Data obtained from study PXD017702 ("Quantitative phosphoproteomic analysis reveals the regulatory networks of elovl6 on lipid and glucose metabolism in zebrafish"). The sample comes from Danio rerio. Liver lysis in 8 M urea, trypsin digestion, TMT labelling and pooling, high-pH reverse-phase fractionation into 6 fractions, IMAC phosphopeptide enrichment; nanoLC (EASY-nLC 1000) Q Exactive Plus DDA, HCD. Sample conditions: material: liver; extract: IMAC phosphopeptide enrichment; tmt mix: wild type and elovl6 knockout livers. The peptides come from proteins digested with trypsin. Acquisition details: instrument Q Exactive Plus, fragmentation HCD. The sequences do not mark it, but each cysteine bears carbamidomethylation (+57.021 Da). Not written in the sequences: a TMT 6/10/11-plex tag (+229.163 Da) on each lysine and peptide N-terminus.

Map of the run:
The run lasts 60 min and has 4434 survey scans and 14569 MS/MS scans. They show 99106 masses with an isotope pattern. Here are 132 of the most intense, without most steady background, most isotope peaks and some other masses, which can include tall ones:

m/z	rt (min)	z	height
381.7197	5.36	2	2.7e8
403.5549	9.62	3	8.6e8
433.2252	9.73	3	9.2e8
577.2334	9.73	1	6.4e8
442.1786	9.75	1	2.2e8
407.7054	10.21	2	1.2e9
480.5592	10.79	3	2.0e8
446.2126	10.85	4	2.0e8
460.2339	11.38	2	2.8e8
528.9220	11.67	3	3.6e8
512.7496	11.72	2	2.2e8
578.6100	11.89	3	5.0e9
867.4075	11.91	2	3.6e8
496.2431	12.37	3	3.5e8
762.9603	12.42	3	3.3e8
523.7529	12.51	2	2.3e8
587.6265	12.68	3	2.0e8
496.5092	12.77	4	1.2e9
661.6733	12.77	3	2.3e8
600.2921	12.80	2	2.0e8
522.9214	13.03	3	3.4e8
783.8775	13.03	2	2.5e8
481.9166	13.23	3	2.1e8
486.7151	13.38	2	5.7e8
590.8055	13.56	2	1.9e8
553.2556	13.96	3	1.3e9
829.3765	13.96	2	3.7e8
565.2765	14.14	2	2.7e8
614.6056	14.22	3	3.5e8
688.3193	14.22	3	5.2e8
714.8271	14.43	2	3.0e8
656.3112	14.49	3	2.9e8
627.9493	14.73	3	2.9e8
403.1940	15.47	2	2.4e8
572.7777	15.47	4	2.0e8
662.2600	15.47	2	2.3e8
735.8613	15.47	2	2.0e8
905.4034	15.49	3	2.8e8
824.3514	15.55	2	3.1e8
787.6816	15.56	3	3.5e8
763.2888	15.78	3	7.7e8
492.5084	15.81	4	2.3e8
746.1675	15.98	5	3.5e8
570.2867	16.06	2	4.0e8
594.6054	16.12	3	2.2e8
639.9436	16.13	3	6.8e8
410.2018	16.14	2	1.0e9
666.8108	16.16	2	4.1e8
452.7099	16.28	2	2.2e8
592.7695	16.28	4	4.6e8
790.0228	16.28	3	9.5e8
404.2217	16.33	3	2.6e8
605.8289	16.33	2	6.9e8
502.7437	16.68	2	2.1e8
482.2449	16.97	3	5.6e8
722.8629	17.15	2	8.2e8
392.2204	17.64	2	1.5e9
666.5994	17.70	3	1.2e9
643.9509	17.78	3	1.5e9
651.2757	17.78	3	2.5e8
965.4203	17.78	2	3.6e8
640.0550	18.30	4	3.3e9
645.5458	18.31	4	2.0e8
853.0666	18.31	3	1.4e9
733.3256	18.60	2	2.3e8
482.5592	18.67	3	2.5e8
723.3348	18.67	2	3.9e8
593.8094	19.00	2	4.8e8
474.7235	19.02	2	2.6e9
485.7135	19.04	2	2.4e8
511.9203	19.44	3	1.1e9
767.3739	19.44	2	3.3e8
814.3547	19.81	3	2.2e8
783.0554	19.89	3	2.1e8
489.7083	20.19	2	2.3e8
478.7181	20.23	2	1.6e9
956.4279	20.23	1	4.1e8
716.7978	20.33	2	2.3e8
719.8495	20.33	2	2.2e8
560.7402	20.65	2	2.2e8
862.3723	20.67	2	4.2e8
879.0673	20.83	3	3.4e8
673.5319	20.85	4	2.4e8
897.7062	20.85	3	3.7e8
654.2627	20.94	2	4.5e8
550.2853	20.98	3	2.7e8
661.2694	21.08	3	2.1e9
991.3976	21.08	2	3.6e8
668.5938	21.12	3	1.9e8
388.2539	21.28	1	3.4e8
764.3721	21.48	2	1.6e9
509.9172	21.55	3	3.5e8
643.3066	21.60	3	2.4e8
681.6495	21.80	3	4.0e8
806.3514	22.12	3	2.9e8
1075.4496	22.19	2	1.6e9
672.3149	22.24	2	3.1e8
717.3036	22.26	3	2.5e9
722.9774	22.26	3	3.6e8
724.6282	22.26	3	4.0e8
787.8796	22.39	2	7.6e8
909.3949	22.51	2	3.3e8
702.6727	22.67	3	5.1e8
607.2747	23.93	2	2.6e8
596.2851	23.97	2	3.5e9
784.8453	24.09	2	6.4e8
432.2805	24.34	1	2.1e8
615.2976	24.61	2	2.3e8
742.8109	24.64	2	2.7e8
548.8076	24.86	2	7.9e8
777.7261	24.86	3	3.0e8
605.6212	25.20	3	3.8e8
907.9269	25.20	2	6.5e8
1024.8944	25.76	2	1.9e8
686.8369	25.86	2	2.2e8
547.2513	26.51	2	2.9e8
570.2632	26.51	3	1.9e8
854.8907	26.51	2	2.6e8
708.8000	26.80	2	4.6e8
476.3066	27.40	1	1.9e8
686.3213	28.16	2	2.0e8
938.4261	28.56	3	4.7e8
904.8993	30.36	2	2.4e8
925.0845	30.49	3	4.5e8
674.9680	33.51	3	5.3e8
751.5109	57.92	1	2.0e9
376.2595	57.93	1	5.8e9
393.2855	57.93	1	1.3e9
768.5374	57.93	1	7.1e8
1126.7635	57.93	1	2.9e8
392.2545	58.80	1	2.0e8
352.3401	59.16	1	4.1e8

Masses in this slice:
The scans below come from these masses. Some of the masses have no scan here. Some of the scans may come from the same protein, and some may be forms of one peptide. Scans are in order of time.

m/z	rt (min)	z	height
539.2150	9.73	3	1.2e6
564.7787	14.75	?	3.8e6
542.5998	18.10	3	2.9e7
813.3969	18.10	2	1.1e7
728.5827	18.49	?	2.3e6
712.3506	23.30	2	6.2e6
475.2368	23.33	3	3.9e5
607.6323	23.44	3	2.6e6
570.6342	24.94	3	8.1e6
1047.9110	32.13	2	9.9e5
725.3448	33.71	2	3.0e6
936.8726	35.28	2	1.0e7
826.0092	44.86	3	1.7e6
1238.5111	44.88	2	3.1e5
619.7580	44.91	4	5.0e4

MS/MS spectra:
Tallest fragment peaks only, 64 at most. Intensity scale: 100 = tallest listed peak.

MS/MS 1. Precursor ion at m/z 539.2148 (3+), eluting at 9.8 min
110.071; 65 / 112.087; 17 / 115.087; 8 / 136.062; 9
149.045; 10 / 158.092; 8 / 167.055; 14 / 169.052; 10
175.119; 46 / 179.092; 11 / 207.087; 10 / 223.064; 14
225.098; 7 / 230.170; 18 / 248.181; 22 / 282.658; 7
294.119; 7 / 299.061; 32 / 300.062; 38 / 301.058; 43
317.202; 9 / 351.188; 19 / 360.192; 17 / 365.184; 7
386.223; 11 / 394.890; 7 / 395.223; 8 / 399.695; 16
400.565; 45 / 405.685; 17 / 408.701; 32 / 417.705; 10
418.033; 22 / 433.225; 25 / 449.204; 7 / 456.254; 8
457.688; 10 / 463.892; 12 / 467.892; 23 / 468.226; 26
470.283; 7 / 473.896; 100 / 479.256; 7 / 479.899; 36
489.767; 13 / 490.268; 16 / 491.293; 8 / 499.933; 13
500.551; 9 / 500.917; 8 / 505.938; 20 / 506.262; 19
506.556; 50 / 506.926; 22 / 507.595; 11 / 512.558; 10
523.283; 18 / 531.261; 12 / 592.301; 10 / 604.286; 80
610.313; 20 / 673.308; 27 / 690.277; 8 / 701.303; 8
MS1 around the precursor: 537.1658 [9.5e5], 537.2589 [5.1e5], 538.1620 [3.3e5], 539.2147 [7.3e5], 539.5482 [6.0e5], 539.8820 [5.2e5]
Best candidate: SS(ph)HSHS(ph)PMSNR, 0.90
Source protein: Transformer-2 protein homolog beta (tra2b, Q7ZUG9)
Peak annotations:
175.119	y1 +R
604.286	y5
317.202	b1 +S
158.092	y1-NH3
673.308	y6-H3PO4
405.685	y7-H3PO4++
449.204	y8-H3PO4++
386.223	b2-H3PO4
523.283	b3-H3PO4
610.313	b4-H3PO4
690.277	b4-H2O
457.688	b6-H3PO4++
506.556	prec-H3PO4+++
110.071	Imm-H
112.087	Imm-R-NH3
230.170	tag ion

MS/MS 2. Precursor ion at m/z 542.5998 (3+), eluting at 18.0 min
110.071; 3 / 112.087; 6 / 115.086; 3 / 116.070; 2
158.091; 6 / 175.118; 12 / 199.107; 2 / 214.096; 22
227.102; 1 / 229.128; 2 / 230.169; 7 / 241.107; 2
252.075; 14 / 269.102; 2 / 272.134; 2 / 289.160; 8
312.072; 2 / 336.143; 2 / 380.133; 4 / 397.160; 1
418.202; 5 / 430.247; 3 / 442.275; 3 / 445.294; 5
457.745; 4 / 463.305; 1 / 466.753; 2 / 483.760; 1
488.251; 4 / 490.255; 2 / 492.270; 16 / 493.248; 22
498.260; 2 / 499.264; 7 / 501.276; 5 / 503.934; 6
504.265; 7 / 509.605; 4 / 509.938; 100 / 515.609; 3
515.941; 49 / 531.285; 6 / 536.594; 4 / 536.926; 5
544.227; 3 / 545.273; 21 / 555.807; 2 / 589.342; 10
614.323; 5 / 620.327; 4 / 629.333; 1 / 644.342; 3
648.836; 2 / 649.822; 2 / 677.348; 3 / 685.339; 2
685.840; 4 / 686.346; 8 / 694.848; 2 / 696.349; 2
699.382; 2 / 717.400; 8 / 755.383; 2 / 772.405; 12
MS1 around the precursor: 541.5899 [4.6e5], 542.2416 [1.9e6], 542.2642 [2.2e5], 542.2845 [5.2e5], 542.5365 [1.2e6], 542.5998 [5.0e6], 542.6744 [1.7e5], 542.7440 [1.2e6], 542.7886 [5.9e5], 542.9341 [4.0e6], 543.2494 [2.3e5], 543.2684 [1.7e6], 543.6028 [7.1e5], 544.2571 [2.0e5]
Best candidate: AEDVNRT(ph)LEGGR, 0.99
Source protein: Myotrophin (mtpn, Q7T2B9)
Peak annotations:
175.118	y1 +R
289.160	y3 +GG
418.202	y4 +E
531.285	y5 +L
430.247	b2 +AE
545.273	b3 +D
644.342	b4 +V
457.745	b6++ +NR
158.091	y1-NH3
272.134	y3-NH3
614.323	y6-H3PO4
492.270	y9-H3PO4++
499.264	b7-H3PO4++
555.807	b8-H3PO4++
620.327	b9-H3PO4++
648.836	b10-H3PO4++
677.348	b11-H3PO4++
509.938	prec-H3PO4+++
536.594	prec-H2O+++
536.926	prec-NH3+++
112.087	Imm-R-NH3
230.169	tag ion

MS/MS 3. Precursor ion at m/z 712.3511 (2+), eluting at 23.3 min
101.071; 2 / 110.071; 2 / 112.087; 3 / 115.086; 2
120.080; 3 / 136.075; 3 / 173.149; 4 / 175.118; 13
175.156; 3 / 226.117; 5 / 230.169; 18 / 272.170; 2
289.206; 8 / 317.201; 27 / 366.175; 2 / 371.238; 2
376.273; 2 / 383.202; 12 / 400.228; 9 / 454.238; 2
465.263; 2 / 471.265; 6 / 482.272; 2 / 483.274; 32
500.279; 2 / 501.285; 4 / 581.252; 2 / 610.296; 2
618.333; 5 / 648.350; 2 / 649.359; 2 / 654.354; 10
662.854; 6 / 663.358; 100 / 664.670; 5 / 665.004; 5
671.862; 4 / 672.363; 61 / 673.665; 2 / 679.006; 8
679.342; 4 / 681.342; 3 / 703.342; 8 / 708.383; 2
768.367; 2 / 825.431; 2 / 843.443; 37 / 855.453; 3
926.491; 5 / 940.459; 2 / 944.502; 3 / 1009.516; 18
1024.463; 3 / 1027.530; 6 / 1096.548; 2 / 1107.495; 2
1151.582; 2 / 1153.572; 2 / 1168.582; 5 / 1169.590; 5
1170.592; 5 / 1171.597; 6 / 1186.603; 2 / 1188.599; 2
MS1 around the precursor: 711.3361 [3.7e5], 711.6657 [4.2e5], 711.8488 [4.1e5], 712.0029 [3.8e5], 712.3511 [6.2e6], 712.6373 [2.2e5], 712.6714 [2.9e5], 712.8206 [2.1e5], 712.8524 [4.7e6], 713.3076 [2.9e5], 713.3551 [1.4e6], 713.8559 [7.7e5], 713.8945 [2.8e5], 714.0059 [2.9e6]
Best candidate: SPS(ph)PQFAPQR, 0.99
Source protein: Protein Shroom2 isoform X1 (shroom2a, A0A8M6YZQ7)
Peak annotations:
175.118	y1 +R
400.228	y3 +PQ
471.265	y4 +A
618.333	y5 +F
843.443	y7 +PQ
1107.495	y9 +PS(ph)
317.201	b1 +S
581.252	b3 +PS(ph)
1024.463	b7
383.202	y3-NH3
454.238	y4-NH3
1009.516	y9-H3PO4
483.274	b3-H3PO4
708.383	b5-H3PO4
855.453	b6-H3PO4
926.491	b7-H3PO4
289.206	a1
663.358	prec-H3PO4++
703.342	prec-H2O++
226.117	PQ internal
101.071	Imm-Q
112.087	Imm-R-NH3
120.080	Imm-F
230.169	tag ion

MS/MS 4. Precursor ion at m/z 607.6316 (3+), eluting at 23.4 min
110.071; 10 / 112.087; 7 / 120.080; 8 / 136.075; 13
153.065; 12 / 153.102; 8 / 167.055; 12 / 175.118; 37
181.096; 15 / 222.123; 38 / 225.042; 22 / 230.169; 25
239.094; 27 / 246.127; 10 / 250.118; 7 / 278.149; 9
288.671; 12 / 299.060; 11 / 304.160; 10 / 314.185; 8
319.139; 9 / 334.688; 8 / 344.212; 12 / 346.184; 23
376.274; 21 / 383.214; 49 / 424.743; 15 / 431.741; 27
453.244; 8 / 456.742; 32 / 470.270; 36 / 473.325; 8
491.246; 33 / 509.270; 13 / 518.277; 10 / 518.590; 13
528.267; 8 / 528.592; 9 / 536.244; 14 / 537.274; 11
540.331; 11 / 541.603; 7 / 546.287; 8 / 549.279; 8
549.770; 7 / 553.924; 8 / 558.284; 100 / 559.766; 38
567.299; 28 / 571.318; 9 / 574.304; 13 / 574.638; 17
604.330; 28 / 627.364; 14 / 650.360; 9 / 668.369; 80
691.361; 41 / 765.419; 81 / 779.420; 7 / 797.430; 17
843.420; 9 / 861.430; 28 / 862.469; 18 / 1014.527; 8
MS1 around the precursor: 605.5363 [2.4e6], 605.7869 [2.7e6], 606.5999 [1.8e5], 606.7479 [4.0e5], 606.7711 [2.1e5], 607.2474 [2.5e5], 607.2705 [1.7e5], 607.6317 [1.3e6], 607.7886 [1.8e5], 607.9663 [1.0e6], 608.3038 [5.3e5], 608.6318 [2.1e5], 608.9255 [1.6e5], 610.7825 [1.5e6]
Best candidate: NM(ox)ISST(ph)PPPTPPTR, 0.65; NM(ox)ISS(ph)TPPPTPPTR, 0.30
Source protein: Protein Shroom2 isoform X1 (shroom2a, A0A8M6YZQ7)
Peak annotations, assuming the first:
175.118	y1 +R
470.270	y4 +PPT
571.318	y5 +T
668.369	y6 +P
334.688	y6++
765.419	y7 +P
383.214	y7++
862.469	y8 +P
431.741	y8++
344.212	b1 +N
491.246	b2 +M(ox)
604.330	b3 +I
691.361	b4 +S
453.244	y4-NH3
650.360	y6-H2O
540.331	b3-CH4SO
627.364	b4-CH4SO
861.430	b6-H3PO4
112.087	Imm-R-NH3
230.169	tag ion

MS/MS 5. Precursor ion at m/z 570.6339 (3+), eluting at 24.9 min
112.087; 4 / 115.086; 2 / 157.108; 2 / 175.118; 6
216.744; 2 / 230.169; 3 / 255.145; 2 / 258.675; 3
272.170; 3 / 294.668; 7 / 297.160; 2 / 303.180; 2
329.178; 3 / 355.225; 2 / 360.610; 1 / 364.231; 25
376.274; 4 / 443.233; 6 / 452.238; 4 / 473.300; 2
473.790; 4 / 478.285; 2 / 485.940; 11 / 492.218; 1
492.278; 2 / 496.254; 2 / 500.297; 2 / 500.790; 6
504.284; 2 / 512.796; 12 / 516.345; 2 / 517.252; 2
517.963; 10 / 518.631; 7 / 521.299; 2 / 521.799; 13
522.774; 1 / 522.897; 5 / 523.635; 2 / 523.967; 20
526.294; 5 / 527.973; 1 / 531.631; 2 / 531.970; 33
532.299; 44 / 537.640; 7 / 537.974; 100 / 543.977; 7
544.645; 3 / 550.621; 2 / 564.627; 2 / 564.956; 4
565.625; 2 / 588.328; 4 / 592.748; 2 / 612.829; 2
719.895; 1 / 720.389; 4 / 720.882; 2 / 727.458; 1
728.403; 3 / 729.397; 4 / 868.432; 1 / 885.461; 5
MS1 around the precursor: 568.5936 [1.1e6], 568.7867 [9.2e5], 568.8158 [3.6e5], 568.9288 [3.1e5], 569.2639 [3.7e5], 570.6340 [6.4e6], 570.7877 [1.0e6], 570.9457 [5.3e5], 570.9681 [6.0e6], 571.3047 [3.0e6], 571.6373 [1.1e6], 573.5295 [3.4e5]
Best candidate: SRDS(ph)LDSLRVPR, 0.99
Source protein: Adenylosuccinate synthetase (adssl, A0A8M1P7Y0)
Peak annotations:
175.118	y1 +R
272.170	y2 +P
727.458	y6
364.231	y6++
478.285	y8++ +LD
473.300	b2 +SR
588.328	b3 +D
294.668	b3++
492.218	b6++ +S(ph)LD
157.108	y1-H2O
255.145	y2-NH3
355.225	y6-H2O++
512.796	y9-H3PO4++
329.178	b4-H3PO4++
885.461	b6-H3PO4
443.233	b6-H3PO4++
537.974	prec-H3PO4+++
564.627	prec-H2O+++
564.956	prec-NH3+++
112.087	Imm-R-NH3
230.169	tag ion

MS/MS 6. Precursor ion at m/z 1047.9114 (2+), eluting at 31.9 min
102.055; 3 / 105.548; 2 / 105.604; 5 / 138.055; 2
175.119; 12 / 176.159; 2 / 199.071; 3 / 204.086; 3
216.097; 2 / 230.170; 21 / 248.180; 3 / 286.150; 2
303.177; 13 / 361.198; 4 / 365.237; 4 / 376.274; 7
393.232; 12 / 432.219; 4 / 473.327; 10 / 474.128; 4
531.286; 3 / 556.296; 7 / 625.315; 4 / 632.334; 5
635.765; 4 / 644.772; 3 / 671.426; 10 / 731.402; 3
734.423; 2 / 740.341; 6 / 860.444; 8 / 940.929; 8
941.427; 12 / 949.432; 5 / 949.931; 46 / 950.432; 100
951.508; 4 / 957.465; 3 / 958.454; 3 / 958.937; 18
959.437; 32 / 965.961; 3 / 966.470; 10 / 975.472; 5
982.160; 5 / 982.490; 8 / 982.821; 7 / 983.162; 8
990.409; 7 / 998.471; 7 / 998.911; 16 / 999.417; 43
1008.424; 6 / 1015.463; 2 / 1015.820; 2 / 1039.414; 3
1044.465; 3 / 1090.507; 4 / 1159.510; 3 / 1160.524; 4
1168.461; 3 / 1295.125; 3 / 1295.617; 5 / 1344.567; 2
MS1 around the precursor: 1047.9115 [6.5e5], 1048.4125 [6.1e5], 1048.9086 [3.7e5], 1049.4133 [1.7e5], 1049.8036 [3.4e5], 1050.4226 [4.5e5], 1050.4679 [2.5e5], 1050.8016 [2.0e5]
Best candidate: YYS(ph)DS(ph)DDEVTVEQR, 0.99
Source protein: Biorientation of chromosomes in cell division protein 1-like 1 isoform X1 (bod1l1, A0A8M3B8C2)
Peak annotations:
175.119	y1 +R
303.177	y2 +Q
432.219	y3 +E
531.286	y4 +V
632.334	y5 +T
731.402	y6 +V
860.444	y7 +E
975.472	y8 +D
1090.507	y9 +D
393.232	b1 +Y
556.296	b2 +Y
286.150	y2-NH3
957.465	y8-H2O
958.454	y8-NH3
1159.510	y10-H3PO4
625.315	b3-H3PO4
740.341	b4-H3PO4
365.237	a1
998.911	prec-H3PO4++
102.055	Imm-E
230.170	tag ion

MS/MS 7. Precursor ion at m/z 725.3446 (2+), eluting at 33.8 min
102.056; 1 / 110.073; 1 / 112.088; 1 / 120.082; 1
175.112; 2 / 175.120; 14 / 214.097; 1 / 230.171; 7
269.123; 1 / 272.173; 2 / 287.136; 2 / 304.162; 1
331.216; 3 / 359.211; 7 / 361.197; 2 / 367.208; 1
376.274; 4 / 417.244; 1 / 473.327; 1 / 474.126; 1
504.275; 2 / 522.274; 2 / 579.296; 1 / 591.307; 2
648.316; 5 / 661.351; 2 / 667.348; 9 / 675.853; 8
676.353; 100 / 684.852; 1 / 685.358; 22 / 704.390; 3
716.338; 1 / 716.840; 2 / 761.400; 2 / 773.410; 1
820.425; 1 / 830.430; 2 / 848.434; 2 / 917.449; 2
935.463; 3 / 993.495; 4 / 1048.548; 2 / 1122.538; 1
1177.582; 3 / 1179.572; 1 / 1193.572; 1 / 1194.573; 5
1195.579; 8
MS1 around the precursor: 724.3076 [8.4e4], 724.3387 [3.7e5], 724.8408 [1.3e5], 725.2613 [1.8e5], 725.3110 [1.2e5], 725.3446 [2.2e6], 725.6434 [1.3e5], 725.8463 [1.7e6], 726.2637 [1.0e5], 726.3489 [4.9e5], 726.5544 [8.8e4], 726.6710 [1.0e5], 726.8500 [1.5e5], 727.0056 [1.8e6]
Best candidate: EYGS(ph)LSSLER, 0.99
Source protein: Signal-induced proliferation-associated protein 1 isoform X1 (sipa1, A0AB32TSY8)
Peak annotations:
175.120	y1 +R
304.162	y2 +E
417.244	y3 +L
504.275	y4 +S
591.307	y5 +S
704.390	y6 +L
359.211	b1 +E
522.274	b2 +Y
579.296	b3 +G
287.136	y2-NH3
773.410	y7-H3PO4
830.430	y8-H3PO4
993.495	y9-H3PO4
648.316	b4-H3PO4
761.400	b5-H3PO4
848.434	b6-H3PO4
935.463	b7-H3PO4
1048.548	b8-H3PO4
1177.582	b9-H3PO4
331.216	a1
676.353	prec-H3PO4++
716.338	prec-H2O++
230.171	tag ion
716.840	prec-H2O++ isotope

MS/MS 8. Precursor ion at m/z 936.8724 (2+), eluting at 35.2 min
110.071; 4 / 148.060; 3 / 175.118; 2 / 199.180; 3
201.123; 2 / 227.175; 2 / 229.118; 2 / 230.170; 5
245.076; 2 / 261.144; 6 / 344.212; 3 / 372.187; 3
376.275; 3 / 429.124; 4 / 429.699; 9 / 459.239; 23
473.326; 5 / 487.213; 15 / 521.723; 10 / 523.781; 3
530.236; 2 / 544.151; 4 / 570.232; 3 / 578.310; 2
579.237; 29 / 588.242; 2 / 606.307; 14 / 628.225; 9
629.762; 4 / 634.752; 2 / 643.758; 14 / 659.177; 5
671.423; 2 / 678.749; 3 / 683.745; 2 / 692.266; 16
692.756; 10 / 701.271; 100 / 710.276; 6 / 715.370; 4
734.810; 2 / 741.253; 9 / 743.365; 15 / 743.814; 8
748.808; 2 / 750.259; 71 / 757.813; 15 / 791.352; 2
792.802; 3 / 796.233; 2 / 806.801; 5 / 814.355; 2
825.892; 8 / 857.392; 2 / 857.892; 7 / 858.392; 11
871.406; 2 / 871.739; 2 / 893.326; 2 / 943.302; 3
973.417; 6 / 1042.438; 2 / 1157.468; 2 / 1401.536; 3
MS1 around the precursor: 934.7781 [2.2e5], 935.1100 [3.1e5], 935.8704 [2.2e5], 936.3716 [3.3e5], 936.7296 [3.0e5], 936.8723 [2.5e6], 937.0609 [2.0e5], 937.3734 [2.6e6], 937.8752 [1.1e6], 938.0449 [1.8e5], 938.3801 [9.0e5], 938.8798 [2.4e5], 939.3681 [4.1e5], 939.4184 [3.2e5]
Best candidate: NDFHDDS(ph)DEDLLE, 0.99
Source protein: Sortilin (sort1b, A5PMG8)
Peak annotations:
148.060	y1 +E
261.144	y2 +L
344.212	b1 +N
459.239	b2 +D
606.307	b3 +F
743.365	b4 +H
858.392	b5 +D
973.417	b6 +D
487.213	b6++
628.225	b8++ +S(ph)D
750.259	b10++ +ED
806.801	b11++ +L
1042.438	b7-H3PO4
521.723	b7-H3PO4++
1157.468	b8-H3PO4
579.237	b8-H3PO4++
643.758	b9-H3PO4++
683.745	b9-H2O++
1401.536	b10-H3PO4
701.271	b10-H3PO4++
741.253	b10-H2O++
757.813	b11-H3PO4++
814.355	b12-H3PO4++
578.310	a3
715.370	a4
199.180	LL-CO internal
201.123	DL-CO internal
227.175	LL internal
229.118	DL internal
245.076	DE internal
110.071	Imm-H
230.170	tag ion

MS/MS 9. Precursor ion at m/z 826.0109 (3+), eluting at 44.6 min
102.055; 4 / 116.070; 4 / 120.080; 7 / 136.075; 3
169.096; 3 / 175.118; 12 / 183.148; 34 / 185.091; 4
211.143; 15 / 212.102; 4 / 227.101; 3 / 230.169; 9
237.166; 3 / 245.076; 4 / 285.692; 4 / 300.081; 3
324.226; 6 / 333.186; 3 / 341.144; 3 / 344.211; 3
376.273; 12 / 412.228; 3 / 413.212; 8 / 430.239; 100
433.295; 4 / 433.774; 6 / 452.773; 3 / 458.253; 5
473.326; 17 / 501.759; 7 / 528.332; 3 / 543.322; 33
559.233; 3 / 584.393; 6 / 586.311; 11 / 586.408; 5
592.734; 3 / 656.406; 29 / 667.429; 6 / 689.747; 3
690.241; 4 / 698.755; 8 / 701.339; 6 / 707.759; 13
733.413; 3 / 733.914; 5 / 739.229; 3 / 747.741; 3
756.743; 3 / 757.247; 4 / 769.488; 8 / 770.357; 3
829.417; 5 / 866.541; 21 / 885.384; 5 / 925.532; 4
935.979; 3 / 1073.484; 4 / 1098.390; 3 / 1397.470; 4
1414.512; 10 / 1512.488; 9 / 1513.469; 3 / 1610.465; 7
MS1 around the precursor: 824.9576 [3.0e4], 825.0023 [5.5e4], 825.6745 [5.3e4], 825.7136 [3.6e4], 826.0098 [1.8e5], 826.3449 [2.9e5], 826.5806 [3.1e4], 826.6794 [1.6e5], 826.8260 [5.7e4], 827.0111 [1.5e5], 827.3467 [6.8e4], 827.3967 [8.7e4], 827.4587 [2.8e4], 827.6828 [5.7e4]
Best candidate: NNQDS(ph)DDS(ph)DDDPILIPSAR, 0.99
Source protein: DDB1- and CUL4-associated factor 6 isoform X1 (dcaf6, A0A8M2BFX4)
Peak annotations:
175.118	y1 +R
333.186	y3 +SA
430.239	y4 +P
543.322	y5 +I
656.406	y6 +L
769.488	y7 +I
866.541	y8 +P
433.774	y8++
344.211	b1 +N
458.253	b2 +N
586.311	b3 +Q
701.339	b4 +D
1098.390	b7 +S(ph)DD
1610.465	b11
412.228	y4-H2O
413.212	y4-NH3
770.357	b5-H3PO4
885.384	b6-H3PO4
1397.470	b10-H3PO4
1512.488	b11-H3PO4
183.148	PI-CO internal
185.091	PS internal
211.143	PI internal
324.226	PIL internal
230.169	tag ion

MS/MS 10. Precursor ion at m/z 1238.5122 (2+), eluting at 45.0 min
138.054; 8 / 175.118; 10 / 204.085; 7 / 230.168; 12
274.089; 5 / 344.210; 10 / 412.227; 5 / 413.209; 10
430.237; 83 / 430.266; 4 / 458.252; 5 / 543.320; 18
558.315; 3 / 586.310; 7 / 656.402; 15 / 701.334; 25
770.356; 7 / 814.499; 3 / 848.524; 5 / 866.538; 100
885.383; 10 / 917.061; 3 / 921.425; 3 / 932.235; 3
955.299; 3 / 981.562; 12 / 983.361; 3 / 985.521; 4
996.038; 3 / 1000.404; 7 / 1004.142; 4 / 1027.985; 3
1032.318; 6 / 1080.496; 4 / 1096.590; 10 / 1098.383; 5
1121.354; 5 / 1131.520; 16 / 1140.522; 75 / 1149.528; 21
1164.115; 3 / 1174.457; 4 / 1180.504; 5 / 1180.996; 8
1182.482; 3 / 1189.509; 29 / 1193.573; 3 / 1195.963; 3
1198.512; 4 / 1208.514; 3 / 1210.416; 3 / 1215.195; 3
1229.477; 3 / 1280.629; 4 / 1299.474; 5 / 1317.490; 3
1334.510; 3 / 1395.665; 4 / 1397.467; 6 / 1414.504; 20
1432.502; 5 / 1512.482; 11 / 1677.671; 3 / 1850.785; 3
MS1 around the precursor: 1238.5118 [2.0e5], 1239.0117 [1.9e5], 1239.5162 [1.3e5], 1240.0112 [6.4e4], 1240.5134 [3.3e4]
The same neutral mass as scan 9, at another charge and at about the same time. Recurring here: that scan's b3, b4, b7, y1, y4, y5, y6 and y8.
Best candidate: NNQDS(ph)DDS(ph)DDDPILIPSAR, 0.99
Source protein: DDB1- and CUL4-associated factor 6 isoform X1 (dcaf6, A0A8M2BFX4)
Peak annotations:
175.118	y1 +R
430.237	y4 +PSA
543.320	y5 +I
656.402	y6 +L
866.538	y8 +PI
981.562	y9 +D
1096.590	y10 +D
344.210	b1 +N
458.252	b2 +N
586.310	b3 +Q
701.334	b4 +D
983.361	b6 +S(ph)D
1098.383	b7 +D
412.227	y4-H2O
413.209	y4-NH3
848.524	y8-H2O
1280.629	y12-H3PO4
1395.665	y13-H3PO4
1677.671	y15-H3PO4
770.356	b5-H3PO4
885.383	b6-H3PO4
1000.404	b7-H3PO4
1397.467	b10-H3PO4
1512.482	b11-H3PO4
558.315	a3
1189.509	prec-H3PO4++
230.168	tag ion

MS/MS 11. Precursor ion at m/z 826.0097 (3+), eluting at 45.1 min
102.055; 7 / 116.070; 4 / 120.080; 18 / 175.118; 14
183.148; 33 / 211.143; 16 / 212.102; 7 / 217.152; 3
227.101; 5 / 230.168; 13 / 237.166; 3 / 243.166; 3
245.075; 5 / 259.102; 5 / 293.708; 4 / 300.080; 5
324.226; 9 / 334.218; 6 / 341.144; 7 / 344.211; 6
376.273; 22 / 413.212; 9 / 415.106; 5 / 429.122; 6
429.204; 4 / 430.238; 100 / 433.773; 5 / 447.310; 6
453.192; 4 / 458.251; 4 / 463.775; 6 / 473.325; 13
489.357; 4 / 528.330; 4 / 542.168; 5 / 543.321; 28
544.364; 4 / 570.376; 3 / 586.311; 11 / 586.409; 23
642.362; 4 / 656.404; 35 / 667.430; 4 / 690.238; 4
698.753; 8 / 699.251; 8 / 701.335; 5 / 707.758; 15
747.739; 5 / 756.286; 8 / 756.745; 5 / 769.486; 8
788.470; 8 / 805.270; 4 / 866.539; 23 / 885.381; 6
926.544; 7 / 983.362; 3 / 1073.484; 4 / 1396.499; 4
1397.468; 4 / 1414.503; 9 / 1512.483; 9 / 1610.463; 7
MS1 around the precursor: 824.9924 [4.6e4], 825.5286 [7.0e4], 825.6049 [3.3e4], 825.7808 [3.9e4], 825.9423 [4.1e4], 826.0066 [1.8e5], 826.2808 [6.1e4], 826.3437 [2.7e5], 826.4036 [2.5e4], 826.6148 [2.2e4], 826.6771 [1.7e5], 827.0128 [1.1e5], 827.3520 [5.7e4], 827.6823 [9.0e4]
The same neutral mass as scan 10, at another charge and at about the same time. Recurring here: that scan's b3, b4, b6, y1, y4, y5, y6 and y8.
Best candidate: NNQDS(ph)DDS(ph)DDDPILIPSAR, 0.99
Source protein: DDB1- and CUL4-associated factor 6 isoform X1 (dcaf6, A0A8M2BFX4)
Peak annotations:
175.118	y1 +R
430.238	y4 +PSA
543.321	y5 +I
656.404	y6 +L
769.486	y7 +I
866.539	y8 +P
433.773	y8++
344.211	b1 +N
458.251	b2 +N
586.311	b3 +Q
701.335	b4 +D
983.362	b6 +S(ph)D
1610.463	b11
413.212	y4-NH3
885.381	b6-H3PO4
1397.468	b10-H3PO4
1512.483	b11-H3PO4
183.148	PI-CO internal
211.143	PI internal
324.226	PIL internal
230.168	tag ion

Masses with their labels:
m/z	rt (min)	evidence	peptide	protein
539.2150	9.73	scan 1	SS(ph)HSHS(ph)PMSNR	tra2b
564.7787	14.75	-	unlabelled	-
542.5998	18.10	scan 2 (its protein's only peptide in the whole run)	AEDVNRT(ph)LEGGR	mtpn (rests on one peptide)
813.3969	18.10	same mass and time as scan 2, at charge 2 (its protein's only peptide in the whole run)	AEDVNRT(ph)LEGGR	mtpn (rests on one peptide)
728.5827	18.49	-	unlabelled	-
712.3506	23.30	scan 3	SPS(ph)PQFAPQR	shroom2a
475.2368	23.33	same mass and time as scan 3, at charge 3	SPS(ph)PQFAPQR	shroom2a
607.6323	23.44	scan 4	NM(ox)ISST(ph)PPPTPPTR (site uncertain)	shroom2a
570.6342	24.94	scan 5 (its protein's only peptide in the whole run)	SRDS(ph)LDSLRVPR	adssl (rests on one peptide)
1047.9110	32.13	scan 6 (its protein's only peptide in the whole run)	YYS(ph)DS(ph)DDEVTVEQR	bod1l1 (rests on one peptide)
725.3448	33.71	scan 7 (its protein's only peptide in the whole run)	EYGS(ph)LSSLER	sipa1 (rests on one peptide)
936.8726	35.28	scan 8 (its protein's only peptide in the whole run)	NDFHDDS(ph)DEDLLE	sort1b (rests on one peptide)
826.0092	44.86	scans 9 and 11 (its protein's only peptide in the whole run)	NNQDS(ph)DDS(ph)DDDPILIPSAR	dcaf6 (rests on one peptide)
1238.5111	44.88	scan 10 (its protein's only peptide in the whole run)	NNQDS(ph)DDS(ph)DDDPILIPSAR	dcaf6 (rests on one peptide)
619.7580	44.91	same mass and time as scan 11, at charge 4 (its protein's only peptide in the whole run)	NNQDS(ph)DDS(ph)DDDPILIPSAR	dcaf6 (rests on one peptide)

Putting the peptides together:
- Scans 3 and 4: 2 peptides of Protein Shroom2 isoform X1 (shroom2a, A0A8M6YZQ7). These scans cover residues 368-381 and 1257-1266 of its 1717 residues.